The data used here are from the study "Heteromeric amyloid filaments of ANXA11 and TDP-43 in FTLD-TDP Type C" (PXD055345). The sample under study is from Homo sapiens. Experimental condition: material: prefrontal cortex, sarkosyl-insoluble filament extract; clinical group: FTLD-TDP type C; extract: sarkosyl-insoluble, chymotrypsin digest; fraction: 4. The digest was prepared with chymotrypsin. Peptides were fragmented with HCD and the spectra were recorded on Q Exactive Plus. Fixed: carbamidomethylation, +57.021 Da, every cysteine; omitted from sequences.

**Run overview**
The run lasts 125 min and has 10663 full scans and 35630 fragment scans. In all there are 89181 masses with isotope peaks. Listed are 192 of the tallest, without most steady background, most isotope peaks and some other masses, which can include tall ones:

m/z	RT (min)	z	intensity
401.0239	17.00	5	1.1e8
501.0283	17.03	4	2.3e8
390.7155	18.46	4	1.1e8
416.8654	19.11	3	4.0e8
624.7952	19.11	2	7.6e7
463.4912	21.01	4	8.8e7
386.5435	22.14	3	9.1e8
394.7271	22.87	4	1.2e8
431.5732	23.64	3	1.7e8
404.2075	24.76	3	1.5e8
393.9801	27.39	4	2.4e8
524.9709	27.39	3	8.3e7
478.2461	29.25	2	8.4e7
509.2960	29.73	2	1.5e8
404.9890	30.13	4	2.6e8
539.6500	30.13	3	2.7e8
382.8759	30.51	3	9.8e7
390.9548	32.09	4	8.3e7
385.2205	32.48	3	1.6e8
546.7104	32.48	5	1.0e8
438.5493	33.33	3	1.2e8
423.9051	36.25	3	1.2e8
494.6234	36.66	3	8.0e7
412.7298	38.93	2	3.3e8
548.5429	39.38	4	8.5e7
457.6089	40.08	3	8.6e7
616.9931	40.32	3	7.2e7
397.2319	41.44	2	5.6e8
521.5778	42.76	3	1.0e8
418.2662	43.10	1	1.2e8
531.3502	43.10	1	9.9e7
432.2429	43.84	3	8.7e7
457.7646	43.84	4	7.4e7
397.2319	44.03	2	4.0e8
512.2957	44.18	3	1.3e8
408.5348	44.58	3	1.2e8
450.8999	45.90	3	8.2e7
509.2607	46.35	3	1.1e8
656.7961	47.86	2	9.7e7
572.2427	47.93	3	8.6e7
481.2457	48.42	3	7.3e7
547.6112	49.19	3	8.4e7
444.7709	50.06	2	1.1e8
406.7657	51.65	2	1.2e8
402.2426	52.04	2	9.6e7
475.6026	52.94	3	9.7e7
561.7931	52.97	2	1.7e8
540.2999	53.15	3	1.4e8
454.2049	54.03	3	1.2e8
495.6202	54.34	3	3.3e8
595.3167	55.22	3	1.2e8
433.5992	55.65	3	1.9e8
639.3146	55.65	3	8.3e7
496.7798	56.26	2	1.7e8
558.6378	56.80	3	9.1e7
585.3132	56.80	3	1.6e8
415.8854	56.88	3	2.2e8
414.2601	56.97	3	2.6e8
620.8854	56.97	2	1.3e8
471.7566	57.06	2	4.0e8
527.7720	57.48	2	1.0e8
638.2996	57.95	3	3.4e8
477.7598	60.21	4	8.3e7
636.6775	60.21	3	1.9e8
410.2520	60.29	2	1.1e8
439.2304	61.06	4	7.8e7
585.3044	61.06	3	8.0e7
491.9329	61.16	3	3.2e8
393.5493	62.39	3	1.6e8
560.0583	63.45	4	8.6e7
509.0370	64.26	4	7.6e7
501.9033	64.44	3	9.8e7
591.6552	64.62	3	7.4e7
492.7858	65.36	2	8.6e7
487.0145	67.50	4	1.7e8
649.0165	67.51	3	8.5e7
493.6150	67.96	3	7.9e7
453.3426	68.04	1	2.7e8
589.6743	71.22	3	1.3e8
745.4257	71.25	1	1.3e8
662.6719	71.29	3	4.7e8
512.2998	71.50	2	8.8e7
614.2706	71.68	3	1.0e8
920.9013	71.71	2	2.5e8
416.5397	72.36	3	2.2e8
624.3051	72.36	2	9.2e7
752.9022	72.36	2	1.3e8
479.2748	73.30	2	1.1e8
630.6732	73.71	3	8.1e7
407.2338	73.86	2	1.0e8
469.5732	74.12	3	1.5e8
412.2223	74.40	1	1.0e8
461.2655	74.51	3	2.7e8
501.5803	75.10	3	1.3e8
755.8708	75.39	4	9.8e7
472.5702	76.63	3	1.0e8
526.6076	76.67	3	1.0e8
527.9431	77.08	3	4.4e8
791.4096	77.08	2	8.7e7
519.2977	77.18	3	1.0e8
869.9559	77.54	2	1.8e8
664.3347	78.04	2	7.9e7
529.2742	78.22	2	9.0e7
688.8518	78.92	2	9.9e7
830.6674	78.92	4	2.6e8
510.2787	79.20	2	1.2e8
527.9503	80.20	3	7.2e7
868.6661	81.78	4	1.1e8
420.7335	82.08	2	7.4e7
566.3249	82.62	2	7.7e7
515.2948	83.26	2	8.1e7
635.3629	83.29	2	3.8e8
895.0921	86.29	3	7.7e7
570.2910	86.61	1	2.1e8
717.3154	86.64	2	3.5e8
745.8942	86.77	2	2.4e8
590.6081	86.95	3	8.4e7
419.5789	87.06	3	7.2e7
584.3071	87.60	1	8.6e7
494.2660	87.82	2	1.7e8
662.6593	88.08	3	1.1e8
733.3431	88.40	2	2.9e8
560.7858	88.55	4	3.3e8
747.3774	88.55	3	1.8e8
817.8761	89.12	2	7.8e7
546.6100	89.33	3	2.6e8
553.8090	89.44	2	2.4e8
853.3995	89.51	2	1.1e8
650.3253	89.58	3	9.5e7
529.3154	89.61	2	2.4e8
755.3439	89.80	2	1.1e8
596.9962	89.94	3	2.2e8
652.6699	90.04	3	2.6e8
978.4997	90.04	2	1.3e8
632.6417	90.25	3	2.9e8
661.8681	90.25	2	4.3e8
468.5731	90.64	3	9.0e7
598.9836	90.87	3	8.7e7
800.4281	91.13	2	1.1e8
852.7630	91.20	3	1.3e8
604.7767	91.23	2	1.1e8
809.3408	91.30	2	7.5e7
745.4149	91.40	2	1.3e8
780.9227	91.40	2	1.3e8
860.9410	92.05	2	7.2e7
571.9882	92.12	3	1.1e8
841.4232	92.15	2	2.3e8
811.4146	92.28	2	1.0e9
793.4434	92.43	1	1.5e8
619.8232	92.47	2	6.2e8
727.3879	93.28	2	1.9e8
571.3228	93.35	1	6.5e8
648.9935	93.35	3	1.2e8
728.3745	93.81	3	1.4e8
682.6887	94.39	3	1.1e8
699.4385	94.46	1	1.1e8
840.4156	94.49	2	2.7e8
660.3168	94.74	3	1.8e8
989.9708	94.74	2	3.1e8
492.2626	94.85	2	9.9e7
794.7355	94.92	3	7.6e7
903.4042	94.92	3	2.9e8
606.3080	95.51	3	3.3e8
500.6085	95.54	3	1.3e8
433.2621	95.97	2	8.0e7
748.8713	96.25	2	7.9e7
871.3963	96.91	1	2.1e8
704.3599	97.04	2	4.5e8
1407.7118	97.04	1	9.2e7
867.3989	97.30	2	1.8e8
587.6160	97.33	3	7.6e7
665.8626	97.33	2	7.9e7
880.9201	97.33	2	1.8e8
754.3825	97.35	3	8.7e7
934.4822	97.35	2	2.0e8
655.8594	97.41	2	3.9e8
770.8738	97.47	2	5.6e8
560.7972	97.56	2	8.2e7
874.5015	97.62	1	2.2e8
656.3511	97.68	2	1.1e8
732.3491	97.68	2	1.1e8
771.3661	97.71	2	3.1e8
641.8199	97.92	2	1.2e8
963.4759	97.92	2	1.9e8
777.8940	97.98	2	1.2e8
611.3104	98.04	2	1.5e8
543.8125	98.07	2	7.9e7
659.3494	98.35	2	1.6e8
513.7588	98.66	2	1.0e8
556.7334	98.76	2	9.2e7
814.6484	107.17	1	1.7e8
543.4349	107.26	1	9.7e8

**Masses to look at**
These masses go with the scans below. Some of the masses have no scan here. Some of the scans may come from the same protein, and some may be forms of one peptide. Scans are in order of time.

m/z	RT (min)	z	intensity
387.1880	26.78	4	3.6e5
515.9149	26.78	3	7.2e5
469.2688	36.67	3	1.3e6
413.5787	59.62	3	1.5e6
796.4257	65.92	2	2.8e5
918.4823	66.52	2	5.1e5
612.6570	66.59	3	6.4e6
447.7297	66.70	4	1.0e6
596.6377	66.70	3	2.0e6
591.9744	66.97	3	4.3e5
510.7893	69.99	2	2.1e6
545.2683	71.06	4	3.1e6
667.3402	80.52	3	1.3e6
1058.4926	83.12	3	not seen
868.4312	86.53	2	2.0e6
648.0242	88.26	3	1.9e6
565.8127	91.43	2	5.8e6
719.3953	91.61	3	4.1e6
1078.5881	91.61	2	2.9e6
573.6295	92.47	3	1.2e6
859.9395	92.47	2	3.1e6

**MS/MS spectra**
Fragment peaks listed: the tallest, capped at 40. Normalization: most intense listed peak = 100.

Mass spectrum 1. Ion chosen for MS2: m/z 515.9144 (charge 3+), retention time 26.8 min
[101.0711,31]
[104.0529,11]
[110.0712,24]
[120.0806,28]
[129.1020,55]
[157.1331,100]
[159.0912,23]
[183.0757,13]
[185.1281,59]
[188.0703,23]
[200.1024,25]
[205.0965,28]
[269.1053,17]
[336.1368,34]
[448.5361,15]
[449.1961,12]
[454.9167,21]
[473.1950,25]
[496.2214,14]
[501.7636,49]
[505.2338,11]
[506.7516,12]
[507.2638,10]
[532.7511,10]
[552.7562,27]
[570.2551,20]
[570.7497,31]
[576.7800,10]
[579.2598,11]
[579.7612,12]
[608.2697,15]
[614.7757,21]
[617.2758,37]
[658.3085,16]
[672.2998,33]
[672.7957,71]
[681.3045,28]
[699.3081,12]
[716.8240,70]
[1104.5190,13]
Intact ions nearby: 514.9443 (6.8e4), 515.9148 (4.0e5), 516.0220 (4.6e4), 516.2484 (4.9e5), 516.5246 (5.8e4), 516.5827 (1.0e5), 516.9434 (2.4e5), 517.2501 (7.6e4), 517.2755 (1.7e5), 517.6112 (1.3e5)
Leading candidate: LAQEGCTKGKHMW, probability 99%
Source protein: Cysteine and histidine-rich domain-containing protein 1 (CHORDC1, Q9UHD1)
Fragment ions:
157.1331  a2
672.7957  y11-NH3 2+
716.8240  y12 2+
185.1281  b2
617.2758  y10 2+
336.1368  y2
672.2998  y11-H2O 2+
101.0711  imm. Q
205.0965  y1
681.3045  y11 2+
552.7562  y9 2+
200.1024  internal-AQ
473.1950  y3
110.0712  imm. H
159.0912  imm. W
269.1053  internal-HM
658.3085  y5
608.2697  y10-H2O 2+
104.0529  imm. M

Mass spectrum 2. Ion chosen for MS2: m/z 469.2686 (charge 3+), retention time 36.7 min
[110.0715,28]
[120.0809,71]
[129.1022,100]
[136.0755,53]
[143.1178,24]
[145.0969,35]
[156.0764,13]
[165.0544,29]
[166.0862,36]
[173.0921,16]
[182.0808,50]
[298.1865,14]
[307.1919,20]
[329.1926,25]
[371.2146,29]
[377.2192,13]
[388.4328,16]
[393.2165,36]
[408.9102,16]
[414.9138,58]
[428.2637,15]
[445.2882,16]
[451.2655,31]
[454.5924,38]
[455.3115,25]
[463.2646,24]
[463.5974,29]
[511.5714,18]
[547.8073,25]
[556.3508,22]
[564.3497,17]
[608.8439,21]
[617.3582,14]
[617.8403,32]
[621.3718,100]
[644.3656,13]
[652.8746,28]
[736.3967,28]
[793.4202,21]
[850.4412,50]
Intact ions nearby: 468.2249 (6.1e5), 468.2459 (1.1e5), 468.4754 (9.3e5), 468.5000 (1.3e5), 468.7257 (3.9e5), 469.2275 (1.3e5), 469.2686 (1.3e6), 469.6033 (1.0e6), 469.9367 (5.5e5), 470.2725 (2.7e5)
Leading candidate: TARVKGGDGIRIY, probability 99%
Source protein: LIM and cysteine-rich domains protein 1 (LMCD1, Q9NZU5)
Fragment ions:
621.3718  y5
136.0755  imm. Y
182.0808  y1
850.4412  y8
393.2165  b8 2+
145.0969  a2
451.2655  y3
463.5974  precursor-NH3 3+
652.8746  y12 2+
736.3967  y6
329.1926  b3
547.8073  b11-NH3 2+
455.3115  internal-ARVK
463.2646  precursor-H2O 3+
556.3508  b5
608.8439  y11-NH3 2+
793.4202  y7
307.1919  b6 2+
564.3497  y4
173.0921  b2
428.2637  b4
298.1865  b6-H2O 2+
617.3582  y11 2+
644.3656  y12-NH3 2+

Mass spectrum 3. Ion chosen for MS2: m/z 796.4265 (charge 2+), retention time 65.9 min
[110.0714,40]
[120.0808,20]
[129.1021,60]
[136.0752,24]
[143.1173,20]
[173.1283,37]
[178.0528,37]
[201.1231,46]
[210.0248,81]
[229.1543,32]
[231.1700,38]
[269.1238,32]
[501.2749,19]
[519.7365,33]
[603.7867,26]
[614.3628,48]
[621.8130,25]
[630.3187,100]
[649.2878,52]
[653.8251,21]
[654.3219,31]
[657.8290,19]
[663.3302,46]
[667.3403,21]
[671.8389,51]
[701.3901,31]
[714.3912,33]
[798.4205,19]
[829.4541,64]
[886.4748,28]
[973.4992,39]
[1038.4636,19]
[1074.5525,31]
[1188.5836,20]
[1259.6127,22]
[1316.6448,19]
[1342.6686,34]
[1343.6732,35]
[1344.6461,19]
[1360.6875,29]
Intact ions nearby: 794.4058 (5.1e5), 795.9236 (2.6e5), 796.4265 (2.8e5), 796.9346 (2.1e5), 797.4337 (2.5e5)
Leading candidate: RSLGSLSQGSTNATVL as its M+1 isotope, probability 99%
Source protein: Rap guanine nucleotide exchange factor 2 (RAPGEF2, Q9Y4G8)
Fragment ions:
630.3187  b13 2+
829.4541  b8
671.8389  b14-H2O 2+
614.3628  b6
201.1231  internal-SL
973.4992  b10
231.1700  y2
173.1283  internal-SL-CO
1343.6732  b14-NH3
1342.6686  b14-H2O
1074.5525  b11
701.3901  b7
1360.6875  b14
886.4748  b9
621.8130  b13-NH3 2+
1259.6127  b13
1188.5836  b12
501.2749  b5

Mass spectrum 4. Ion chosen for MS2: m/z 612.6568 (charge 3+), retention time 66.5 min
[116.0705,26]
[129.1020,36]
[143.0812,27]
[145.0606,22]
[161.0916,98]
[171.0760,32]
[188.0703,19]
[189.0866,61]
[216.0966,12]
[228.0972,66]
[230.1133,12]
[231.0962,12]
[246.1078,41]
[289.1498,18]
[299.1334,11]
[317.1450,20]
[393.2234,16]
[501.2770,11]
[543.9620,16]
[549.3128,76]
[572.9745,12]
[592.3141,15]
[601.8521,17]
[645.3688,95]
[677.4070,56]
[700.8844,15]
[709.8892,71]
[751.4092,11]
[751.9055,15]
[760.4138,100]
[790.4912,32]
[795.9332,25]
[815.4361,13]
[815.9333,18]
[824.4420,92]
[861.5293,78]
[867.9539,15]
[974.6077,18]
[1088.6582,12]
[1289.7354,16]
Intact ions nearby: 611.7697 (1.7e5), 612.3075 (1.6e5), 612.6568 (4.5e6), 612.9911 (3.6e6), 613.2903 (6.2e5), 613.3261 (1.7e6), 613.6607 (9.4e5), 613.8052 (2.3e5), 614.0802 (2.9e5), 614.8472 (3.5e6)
Leading candidate: TSGATESNNIAIKGVARF, probability 99%
Source protein: Cysteine desulfurase (NFS1, Q9Y697)
Fragment ions:
760.4138  y14 2+
161.0916  a2
645.3688  y12 2+
824.4420  y16 2+
861.5293  y8
549.3128  y5
709.8892  y13 2+
228.0972  b3-H2O
189.0866  b2
677.4070  y6
246.1078  b3
790.4912  y7
171.0760  b2-H2O
795.9332  y15 2+
145.0606  internal-SG
317.1450  b4
974.6077  y9
289.1498  a4
815.9333  y16-NH3 2+
601.8521  y11 2+
1289.7354  y12
393.2234  y3
700.8844  y13-H2O 2+
751.9055  y14-NH3 2+
867.9539  y17 2+
815.4361  y16-H2O 2+
231.0962  internal-TE
216.0966  internal-SGA
1088.6582  y10
230.1133  internal-GAT
751.4092  y14-H2O 2+
299.1334  b4-H2O

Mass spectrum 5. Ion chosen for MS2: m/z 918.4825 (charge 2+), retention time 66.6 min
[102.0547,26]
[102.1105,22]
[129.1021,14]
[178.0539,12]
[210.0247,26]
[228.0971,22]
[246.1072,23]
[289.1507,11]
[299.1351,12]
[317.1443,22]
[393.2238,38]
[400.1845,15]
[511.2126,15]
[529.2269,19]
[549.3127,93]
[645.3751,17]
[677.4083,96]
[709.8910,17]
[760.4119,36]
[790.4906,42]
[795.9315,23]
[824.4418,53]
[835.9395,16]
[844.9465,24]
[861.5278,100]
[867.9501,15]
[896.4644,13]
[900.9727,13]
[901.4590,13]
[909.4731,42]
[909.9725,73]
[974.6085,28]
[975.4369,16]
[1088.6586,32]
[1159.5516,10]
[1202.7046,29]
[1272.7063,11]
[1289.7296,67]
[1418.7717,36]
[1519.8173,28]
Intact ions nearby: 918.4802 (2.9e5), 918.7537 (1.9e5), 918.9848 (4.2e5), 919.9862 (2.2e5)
The same neutral mass as scan 4, in a different charge state and at about the same time. Shared peaks include scan 4's y9, y10, y12, y13 2+, y14 2+, y15 2+, y16 2+ and y17 2+.
Leading candidate: TSGATESNNIAIKGVARF, probability 99%
Source protein: Cysteine desulfurase (NFS1, Q9Y697)
Fragment ions:
861.5278  y8
677.4083  y6
549.3127  y5
909.9725  precursor-NH3 2+
1289.7296  y12
824.4418  y16 2+
909.4731  precursor-H2O 2+
790.4906  y7
393.2238  y3
760.4119  y14 2+
1418.7717  y13
1088.6586  y10
1202.7046  y11
974.6085  y9
1519.8173  y14
102.0547  imm. E
246.1072  b3
795.9315  y15 2+
228.0971  b3-H2O
317.1443  b4
529.2269  b6-H2O
709.8910  y13 2+
835.9395  b17 2+
975.4369  b10
400.1845  b5-H2O
867.9501  y17 2+
299.1351  b4-H2O
1272.7063  y12-NH3
289.1507  a4
1159.5516  b12

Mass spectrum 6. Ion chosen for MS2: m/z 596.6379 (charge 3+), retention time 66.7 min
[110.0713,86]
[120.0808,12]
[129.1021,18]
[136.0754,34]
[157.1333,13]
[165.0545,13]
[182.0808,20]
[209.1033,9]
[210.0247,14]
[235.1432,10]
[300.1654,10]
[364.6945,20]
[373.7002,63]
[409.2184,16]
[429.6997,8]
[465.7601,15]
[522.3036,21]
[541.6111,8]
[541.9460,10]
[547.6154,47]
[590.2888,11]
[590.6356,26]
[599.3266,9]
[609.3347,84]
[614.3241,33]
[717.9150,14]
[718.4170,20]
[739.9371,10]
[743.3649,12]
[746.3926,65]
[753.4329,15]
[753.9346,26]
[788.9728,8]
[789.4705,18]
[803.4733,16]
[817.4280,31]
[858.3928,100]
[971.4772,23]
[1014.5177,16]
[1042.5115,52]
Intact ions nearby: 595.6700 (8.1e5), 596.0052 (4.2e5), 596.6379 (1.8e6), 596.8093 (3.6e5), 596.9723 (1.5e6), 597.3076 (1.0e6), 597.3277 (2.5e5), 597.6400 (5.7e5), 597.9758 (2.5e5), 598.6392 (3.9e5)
Leading candidate: RAIGTDEDLAHSSIRF, probability 90%
Source protein: Cysteine desulfurase (NFS1, Q9Y697)
Fragment ions:
858.3928  b8
110.0713  imm. H
609.3347  y5
746.3926  y6
373.7002  y6 2+
1042.5115  b10
614.3241  b6
817.4280  y7
590.6356  precursor-H2O 3+
971.4772  b9
522.3036  y4
364.6945  y6-H2O 2+
409.2184  y7 2+
1014.5177  a10
465.7601  y8 2+
743.3649  b7
120.0808  imm. F
590.2888  b11 2+
209.1033  internal-AH
429.6997  b8 2+

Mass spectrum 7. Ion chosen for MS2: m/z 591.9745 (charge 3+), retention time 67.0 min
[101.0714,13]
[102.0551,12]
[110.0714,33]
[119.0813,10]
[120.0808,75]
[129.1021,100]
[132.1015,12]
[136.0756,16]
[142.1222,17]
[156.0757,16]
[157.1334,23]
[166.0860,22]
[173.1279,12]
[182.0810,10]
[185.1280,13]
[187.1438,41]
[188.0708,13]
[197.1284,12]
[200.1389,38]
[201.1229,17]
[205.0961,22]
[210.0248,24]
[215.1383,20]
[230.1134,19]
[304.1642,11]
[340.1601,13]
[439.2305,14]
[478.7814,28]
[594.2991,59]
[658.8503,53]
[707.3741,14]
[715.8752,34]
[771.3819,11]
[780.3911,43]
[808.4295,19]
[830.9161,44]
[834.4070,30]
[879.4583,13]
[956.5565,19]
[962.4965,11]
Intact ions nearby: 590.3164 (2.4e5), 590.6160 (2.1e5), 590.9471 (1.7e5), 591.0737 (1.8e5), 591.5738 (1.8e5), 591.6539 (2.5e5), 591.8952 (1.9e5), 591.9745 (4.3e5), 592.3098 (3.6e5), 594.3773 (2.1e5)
Leading candidate: LTENPSGIKGISRDTW, probability 90%
Source protein: DCN1-like protein 3 (DCUN1D3, Q8IWE4)
Fragment ions:
658.8503  y12 2+
830.9161  y15 2+
780.3911  y14 2+
187.1438  a2
715.8752  y13 2+
834.4070  y7
205.0961  y1
215.1383  b2
197.1284  b2-H2O
102.0551  imm. E
962.4965  y8
771.3819  y14-H2O 2+

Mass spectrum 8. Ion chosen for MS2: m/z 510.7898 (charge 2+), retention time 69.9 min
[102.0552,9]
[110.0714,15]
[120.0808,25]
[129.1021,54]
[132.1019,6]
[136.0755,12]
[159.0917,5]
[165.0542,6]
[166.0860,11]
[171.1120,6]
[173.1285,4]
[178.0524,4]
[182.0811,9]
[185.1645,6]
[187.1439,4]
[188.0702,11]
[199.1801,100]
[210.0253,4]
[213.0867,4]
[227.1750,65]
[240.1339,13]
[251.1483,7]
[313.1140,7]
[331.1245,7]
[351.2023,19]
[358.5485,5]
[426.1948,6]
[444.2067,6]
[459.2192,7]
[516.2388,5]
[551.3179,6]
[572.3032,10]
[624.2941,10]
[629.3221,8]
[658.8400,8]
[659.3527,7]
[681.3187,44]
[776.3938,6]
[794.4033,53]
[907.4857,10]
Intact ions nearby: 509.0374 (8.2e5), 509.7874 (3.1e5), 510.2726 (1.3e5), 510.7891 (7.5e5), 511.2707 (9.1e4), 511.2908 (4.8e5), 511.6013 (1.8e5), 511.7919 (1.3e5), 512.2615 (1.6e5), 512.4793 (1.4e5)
Leading candidate: ILLGGSEKGF, probability 99%
Source protein: Rap guanine nucleotide exchange factor 2 (RAPGEF2, Q9Y4G8)
Fragment ions:
199.1801  a2
227.1750  b2
794.4033  y8
681.3187  y7
120.0808  imm. F
351.2023  y3
166.0860  y1
624.2941  y6
907.4857  y9
102.0552  imm. E
331.1245  internal-GGSE
171.1120  internal-LG
776.3938  y8-H2O

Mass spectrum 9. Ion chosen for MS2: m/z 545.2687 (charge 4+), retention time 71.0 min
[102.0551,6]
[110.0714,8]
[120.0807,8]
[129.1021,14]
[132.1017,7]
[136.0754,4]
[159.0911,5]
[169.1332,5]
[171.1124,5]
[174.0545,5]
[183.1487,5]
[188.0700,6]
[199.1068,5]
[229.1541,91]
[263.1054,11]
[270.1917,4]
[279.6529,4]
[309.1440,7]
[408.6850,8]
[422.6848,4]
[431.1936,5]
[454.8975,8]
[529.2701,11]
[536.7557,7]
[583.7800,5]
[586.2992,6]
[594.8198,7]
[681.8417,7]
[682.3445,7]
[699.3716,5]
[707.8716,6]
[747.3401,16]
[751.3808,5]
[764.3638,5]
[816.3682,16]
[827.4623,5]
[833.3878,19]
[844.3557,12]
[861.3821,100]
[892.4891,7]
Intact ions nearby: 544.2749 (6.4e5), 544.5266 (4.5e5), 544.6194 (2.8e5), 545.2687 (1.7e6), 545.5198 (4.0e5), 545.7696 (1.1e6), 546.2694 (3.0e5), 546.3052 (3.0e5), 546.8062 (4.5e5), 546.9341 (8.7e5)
Leading candidate: DTRNVTEPVKTLEEHSHW, probability 60%
Source protein: EARP and GARP complex-interacting protein 1 (EIPR1, Q53HC9), if the peptide is right
Fragment ions:
110.0714  imm. H
454.8975  y11 3+
682.3445  y11 2+ 13C
681.8417  y11 2+
586.2992  b5
102.0551  imm. E
159.0911  imm. W
583.7800  y9 2+

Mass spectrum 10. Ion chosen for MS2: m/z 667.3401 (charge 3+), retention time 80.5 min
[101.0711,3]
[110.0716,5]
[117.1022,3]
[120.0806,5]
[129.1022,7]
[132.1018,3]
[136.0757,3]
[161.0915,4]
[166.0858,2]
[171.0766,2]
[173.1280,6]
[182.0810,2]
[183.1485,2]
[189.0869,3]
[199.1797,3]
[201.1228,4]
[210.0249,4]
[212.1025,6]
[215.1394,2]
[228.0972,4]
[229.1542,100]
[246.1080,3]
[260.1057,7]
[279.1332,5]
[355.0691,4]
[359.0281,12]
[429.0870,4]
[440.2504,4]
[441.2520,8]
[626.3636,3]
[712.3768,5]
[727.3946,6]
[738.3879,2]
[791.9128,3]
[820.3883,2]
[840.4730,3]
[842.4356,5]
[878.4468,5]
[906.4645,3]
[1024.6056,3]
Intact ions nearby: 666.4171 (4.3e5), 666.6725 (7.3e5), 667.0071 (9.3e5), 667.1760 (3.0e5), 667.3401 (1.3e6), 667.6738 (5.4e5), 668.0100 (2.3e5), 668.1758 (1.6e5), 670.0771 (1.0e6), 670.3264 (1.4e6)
Relative to scan 5, the neutral mass is about 164.05 Da heavier. Recurring here: that scan's b3. Shifted by that mass, divided by the ion's charge: scan 5's y13 2+ to 791.9128 (y14 2+ here), y14 2+ to 842.4356 (y15 2+ here), y16 2+ to 906.4645 (y17 2+ here).
Leading candidate: TSGATESN[Deamidated]NIAIKGVARFY, probability 90%; or TSGATESNN[Deamidated]IAIKGVARFY, probability 5%
Positional isomers that this scan does not fully resolve.
Source protein: Cysteine desulfurase (NFS1, Q9Y697)
Fragment ions for the first candidate:
727.3946  y13 2+
712.3768  y6
120.0806  imm. F
842.4356  y15 2+
161.0915  a2
228.0972  b3-H2O
626.3636  y11 2+
136.0757  imm. Y
906.4645  y17 2+
840.4730  y7
189.0869  b2
791.9128  y14 2+
246.1080  b3
182.0810  y1
171.0766  b2-H2O

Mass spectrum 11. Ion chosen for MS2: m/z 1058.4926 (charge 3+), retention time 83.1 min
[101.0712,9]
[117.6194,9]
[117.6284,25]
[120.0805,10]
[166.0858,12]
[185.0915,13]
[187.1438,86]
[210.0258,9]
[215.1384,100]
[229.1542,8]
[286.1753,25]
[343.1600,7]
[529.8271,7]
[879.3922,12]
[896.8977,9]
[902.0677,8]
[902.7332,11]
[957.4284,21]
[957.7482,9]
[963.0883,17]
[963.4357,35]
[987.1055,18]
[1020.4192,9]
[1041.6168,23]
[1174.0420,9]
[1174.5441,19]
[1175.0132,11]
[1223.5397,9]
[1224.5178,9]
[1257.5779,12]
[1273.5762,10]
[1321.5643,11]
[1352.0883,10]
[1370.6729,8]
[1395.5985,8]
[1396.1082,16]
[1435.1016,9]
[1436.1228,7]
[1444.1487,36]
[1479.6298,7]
Leading candidate: TLAPSGTVDNFSDSGHSEISSRSSIVSNSSF as its M+1 isotope, probability 60%
Source protein: Rap guanine nucleotide exchange factor 2 (RAPGEF2, Q9Y4G8), if the peptide is right
Fragment ions:
215.1384  b2
187.1438  a2
1444.1487  y28 2+
286.1753  b3
185.0915  internal-PS
166.0858  y1
120.0805  imm. F
1223.5397  y23 2+
343.1600  internal-PSGT

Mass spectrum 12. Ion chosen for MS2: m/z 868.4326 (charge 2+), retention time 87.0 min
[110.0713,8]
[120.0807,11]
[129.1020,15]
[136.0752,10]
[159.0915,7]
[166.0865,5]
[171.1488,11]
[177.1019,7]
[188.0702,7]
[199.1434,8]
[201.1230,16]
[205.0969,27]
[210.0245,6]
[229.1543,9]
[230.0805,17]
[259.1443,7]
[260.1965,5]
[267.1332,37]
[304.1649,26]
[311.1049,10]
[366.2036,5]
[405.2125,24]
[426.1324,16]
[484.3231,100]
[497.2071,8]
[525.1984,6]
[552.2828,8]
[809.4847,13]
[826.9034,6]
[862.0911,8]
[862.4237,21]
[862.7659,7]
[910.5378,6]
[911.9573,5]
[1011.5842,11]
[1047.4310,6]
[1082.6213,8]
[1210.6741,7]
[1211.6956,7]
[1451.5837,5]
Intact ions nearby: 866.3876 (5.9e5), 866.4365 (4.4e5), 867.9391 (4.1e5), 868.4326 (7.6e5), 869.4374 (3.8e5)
Leading candidate: YM[Oxidation]DVQATTPLDPRVL as its M+1 isotope, probability 70%; or YM[Oxidation]DVQ[Deamidated]ATTPLDPRVL, probability 20%
Either deamidation, or the instrument picked a heavier isotope.
Source protein: Cysteine desulfurase (NFS1, Q9Y697)
Fragment ions for the first candidate:
484.3231  y4
426.1324  b3
809.4847  y7
1011.5842  y9
136.0752  imm. Y
311.1049  b2
1082.6213  y10
497.2071  a4
1210.6741  y11
525.1984  b4
910.5378  y8

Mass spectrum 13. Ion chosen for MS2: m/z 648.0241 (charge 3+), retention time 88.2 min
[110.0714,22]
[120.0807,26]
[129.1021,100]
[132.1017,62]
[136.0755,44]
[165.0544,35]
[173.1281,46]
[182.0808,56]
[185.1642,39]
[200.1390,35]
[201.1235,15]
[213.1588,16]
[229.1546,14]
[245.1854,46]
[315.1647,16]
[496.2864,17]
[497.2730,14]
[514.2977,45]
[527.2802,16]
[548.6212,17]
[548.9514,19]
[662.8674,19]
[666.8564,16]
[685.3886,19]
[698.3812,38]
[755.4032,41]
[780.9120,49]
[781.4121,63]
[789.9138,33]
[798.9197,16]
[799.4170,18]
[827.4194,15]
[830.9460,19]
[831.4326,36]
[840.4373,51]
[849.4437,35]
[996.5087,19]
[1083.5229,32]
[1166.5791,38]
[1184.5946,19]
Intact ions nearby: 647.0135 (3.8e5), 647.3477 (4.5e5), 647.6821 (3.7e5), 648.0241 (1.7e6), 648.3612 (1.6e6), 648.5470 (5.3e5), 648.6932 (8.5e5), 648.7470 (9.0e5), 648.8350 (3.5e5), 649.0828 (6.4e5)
Leading candidate: AKNSLPELSRVEANSTLL, probability 90%
Source protein: Cysteine and histidine-rich domain-containing protein 1 (CHORDC1, Q9UHD1)
Fragment ions:
132.1017  y1
840.4373  b16-H2O 2+
245.1854  y2
514.2977  b5
755.4032  b14 2+
698.3812  b13 2+
849.4437  b16 2+
200.1390  b2
789.9138  b15-H2O 2+
662.8674  b12 2+
799.4170  b15 2+ 13C
496.2864  b5-H2O
798.9197  b15 2+
315.1647  internal-NSL
497.2730  b5-NH3

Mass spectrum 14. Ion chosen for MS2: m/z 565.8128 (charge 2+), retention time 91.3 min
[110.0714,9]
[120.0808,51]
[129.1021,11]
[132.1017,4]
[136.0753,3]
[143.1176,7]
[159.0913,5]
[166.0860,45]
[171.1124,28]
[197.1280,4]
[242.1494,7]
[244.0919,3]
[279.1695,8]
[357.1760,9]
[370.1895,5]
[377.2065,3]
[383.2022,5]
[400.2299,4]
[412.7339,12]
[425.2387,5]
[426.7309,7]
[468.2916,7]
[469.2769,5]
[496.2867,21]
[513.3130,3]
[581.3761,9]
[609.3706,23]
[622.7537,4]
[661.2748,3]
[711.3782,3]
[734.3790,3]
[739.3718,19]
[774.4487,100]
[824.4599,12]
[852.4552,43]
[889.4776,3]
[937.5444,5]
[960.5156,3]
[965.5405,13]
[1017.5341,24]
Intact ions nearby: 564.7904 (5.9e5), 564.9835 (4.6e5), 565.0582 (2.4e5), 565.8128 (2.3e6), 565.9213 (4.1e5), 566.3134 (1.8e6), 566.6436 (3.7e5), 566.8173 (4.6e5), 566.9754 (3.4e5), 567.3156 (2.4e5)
Leading candidate: IGADPREIIF, probability 99%
Source protein: Cysteine desulfurase (NFS1, Q9Y697)
Fragment ions:
774.4487  y6
120.0808  imm. F
166.0860  y1
852.4552  b8
171.1124  b2
1017.5341  y9
609.3706  internal-PREII
496.2867  internal-PREI
739.3718  b7
965.5405  b9
824.4599  a8
357.1760  b4
279.1695  y2
426.7309  b8 2+
242.1494  b3
143.1176  a2
383.2022  internal-PRE
370.1895  b7 2+
937.5444  a9
711.3782  a7
960.5156  y8
244.0919  internal-GAD
889.4776  y7

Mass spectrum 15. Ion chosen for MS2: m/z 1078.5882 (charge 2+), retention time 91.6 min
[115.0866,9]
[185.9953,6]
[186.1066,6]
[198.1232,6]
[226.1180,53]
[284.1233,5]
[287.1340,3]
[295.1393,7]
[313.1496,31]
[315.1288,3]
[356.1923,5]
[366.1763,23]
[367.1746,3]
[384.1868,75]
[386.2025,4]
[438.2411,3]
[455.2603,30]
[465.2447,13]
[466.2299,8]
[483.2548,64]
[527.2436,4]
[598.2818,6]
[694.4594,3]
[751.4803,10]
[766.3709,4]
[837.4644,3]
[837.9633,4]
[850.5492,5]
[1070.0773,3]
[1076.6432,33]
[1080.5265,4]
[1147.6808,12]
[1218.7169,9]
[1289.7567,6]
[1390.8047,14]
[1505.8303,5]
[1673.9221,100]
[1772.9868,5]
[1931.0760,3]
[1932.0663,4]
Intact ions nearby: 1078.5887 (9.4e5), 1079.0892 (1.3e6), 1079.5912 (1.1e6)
Leading candidate: PQSAVPADTAAAPEVGPVLRPL, probability 99%
Source protein: Cysteine desulfurase (NFS1, Q9Y697)
Fragment ions:
1673.9221  y17
384.1868  b4
483.2548  b5
226.1180  b2
1076.6432  y10
313.1496  b3
455.2603  a5
366.1763  b4-H2O
1390.8047  y14
465.2447  b5-H2O
1147.6808  y11
751.4803  y7
1218.7169  y12
466.2299  b5-NH3
295.1393  b3-H2O
198.1232  a2
1289.7567  y13
1505.8303  y15
356.1923  a4
1772.9868  y18
284.1233  internal-PAD
850.5492  y8
527.2436  internal-PADTAA
386.2025  internal-QSAV
766.3709  b8
837.9633  y17 2+ 13C
1080.5265  b12
1070.0773  precursor-NH3 2+
694.4594  y6
837.4644  y17 2+
287.1340  internal-QSA

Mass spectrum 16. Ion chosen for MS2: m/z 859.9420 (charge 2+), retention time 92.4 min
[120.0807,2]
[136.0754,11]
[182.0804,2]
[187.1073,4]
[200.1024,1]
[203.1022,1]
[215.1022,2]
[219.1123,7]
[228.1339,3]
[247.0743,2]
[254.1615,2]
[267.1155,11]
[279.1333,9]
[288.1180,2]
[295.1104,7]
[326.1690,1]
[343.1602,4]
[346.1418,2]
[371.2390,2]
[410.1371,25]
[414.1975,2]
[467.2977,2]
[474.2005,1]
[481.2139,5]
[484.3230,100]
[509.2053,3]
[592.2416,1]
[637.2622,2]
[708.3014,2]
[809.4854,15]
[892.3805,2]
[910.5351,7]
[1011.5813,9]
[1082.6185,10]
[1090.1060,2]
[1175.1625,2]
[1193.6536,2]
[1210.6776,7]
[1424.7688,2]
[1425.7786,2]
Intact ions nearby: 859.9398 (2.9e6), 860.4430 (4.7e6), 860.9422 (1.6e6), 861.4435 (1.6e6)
Leading candidate: YMDVQATTPLDPRVL, probability 99%
Source protein: Cysteine desulfurase (NFS1, Q9Y697)
Fragment ions:
484.3230  y4
410.1371  b3
809.4854  y7
267.1155  a2
136.0754  imm. Y
1082.6185  y10
1011.5813  y9
1210.6776  y11
295.1104  b2
910.5351  y8
481.2139  a4
187.1073  internal-DV-CO
343.1602  internal-DVQ
509.2053  b4
228.1339  internal-VQ
254.1615  internal-PR
215.1022  internal-DV
414.1975  internal-DVQA
247.0743  internal-MD
346.1418  internal-MDV
708.3014  b6
1193.6536  y11-NH3
1425.7786  y13 13C
637.2622  b5
1424.7688  y13
467.2977  y4-NH3
892.3805  b8-H2O
200.1024  internal-QA
474.2005  internal-MDVQ
326.1690  internal-PLD
203.1022  internal-TT

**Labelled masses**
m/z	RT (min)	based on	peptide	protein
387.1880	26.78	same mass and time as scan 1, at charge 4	LAQEGCTKGKHMW	CHORDC1
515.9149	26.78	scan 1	LAQEGCTKGKHMW	CHORDC1
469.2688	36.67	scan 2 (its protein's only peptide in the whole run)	TARVKGGDGIRIY	LMCD1 (rests on one peptide)
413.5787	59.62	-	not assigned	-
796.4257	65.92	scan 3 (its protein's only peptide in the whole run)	RSLGSLSQGSTNATVL as its M+1 isotope	RAPGEF2 (rests on one peptide)
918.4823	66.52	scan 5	TSGATESNNIAIKGVARF	NFS1
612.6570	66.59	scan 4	TSGATESNNIAIKGVARF	NFS1
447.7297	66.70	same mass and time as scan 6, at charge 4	RAIGTDEDLAHSSIRF	NFS1
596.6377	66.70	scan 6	RAIGTDEDLAHSSIRF	NFS1
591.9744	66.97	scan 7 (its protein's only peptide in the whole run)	LTENPSGIKGISRDTW	DCUN1D3 (rests on one peptide)
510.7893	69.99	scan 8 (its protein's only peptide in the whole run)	ILLGGSEKGF	RAPGEF2 (rests on one peptide)
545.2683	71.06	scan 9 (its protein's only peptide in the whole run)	DTRNVTEPVKTLEEHSHW (uncertain)	EIPR1, if the peptide is right (rests on one peptide)
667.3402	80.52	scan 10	TSGATESN[Deamidated]NIAIKGVARFY (site uncertain)	NFS1
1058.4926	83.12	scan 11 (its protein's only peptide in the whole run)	TLAPSGTVDNFSDSGHSEISSRSSIVSNSSF as its M+1 isotope (uncertain)	RAPGEF2, if the peptide is right (rests on one peptide)
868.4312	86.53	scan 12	YM[Oxidation]DVQATTPLDPRVL as its M+1 isotope (uncertain)	NFS1
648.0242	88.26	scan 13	AKNSLPELSRVEANSTLL	CHORDC1
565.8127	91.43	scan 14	IGADPREIIF	NFS1
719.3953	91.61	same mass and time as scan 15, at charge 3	PQSAVPADTAAAPEVGPVLRPL	NFS1
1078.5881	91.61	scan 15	PQSAVPADTAAAPEVGPVLRPL	NFS1
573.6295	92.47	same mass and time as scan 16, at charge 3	YMDVQATTPLDPRVL	NFS1
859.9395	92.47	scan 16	YMDVQATTPLDPRVL	NFS1

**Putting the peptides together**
- Scans 1 and 13: 2 peptides of Cysteine and histidine-rich domain-containing protein 1 (CHORDC1, Q9UHD1). These scans cover residues 206-218 and 247-264 of its 332 residues.
- Scans 3 and 8: 2 peptides of Rap guanine nucleotide exchange factor 2 (RAPGEF2, Q9Y4G8). These scans cover residues 400-409 and 929-944 of its 1499 residues. Scan 11 may belong here too.
- Scans 4, 5, 6, 10, 12, 14, 15 and 16: 6 peptides of Cysteine desulfurase (NFS1, Q9Y697). These scans cover residues 38-74, 114-142 and 393-408 of its 457 residues.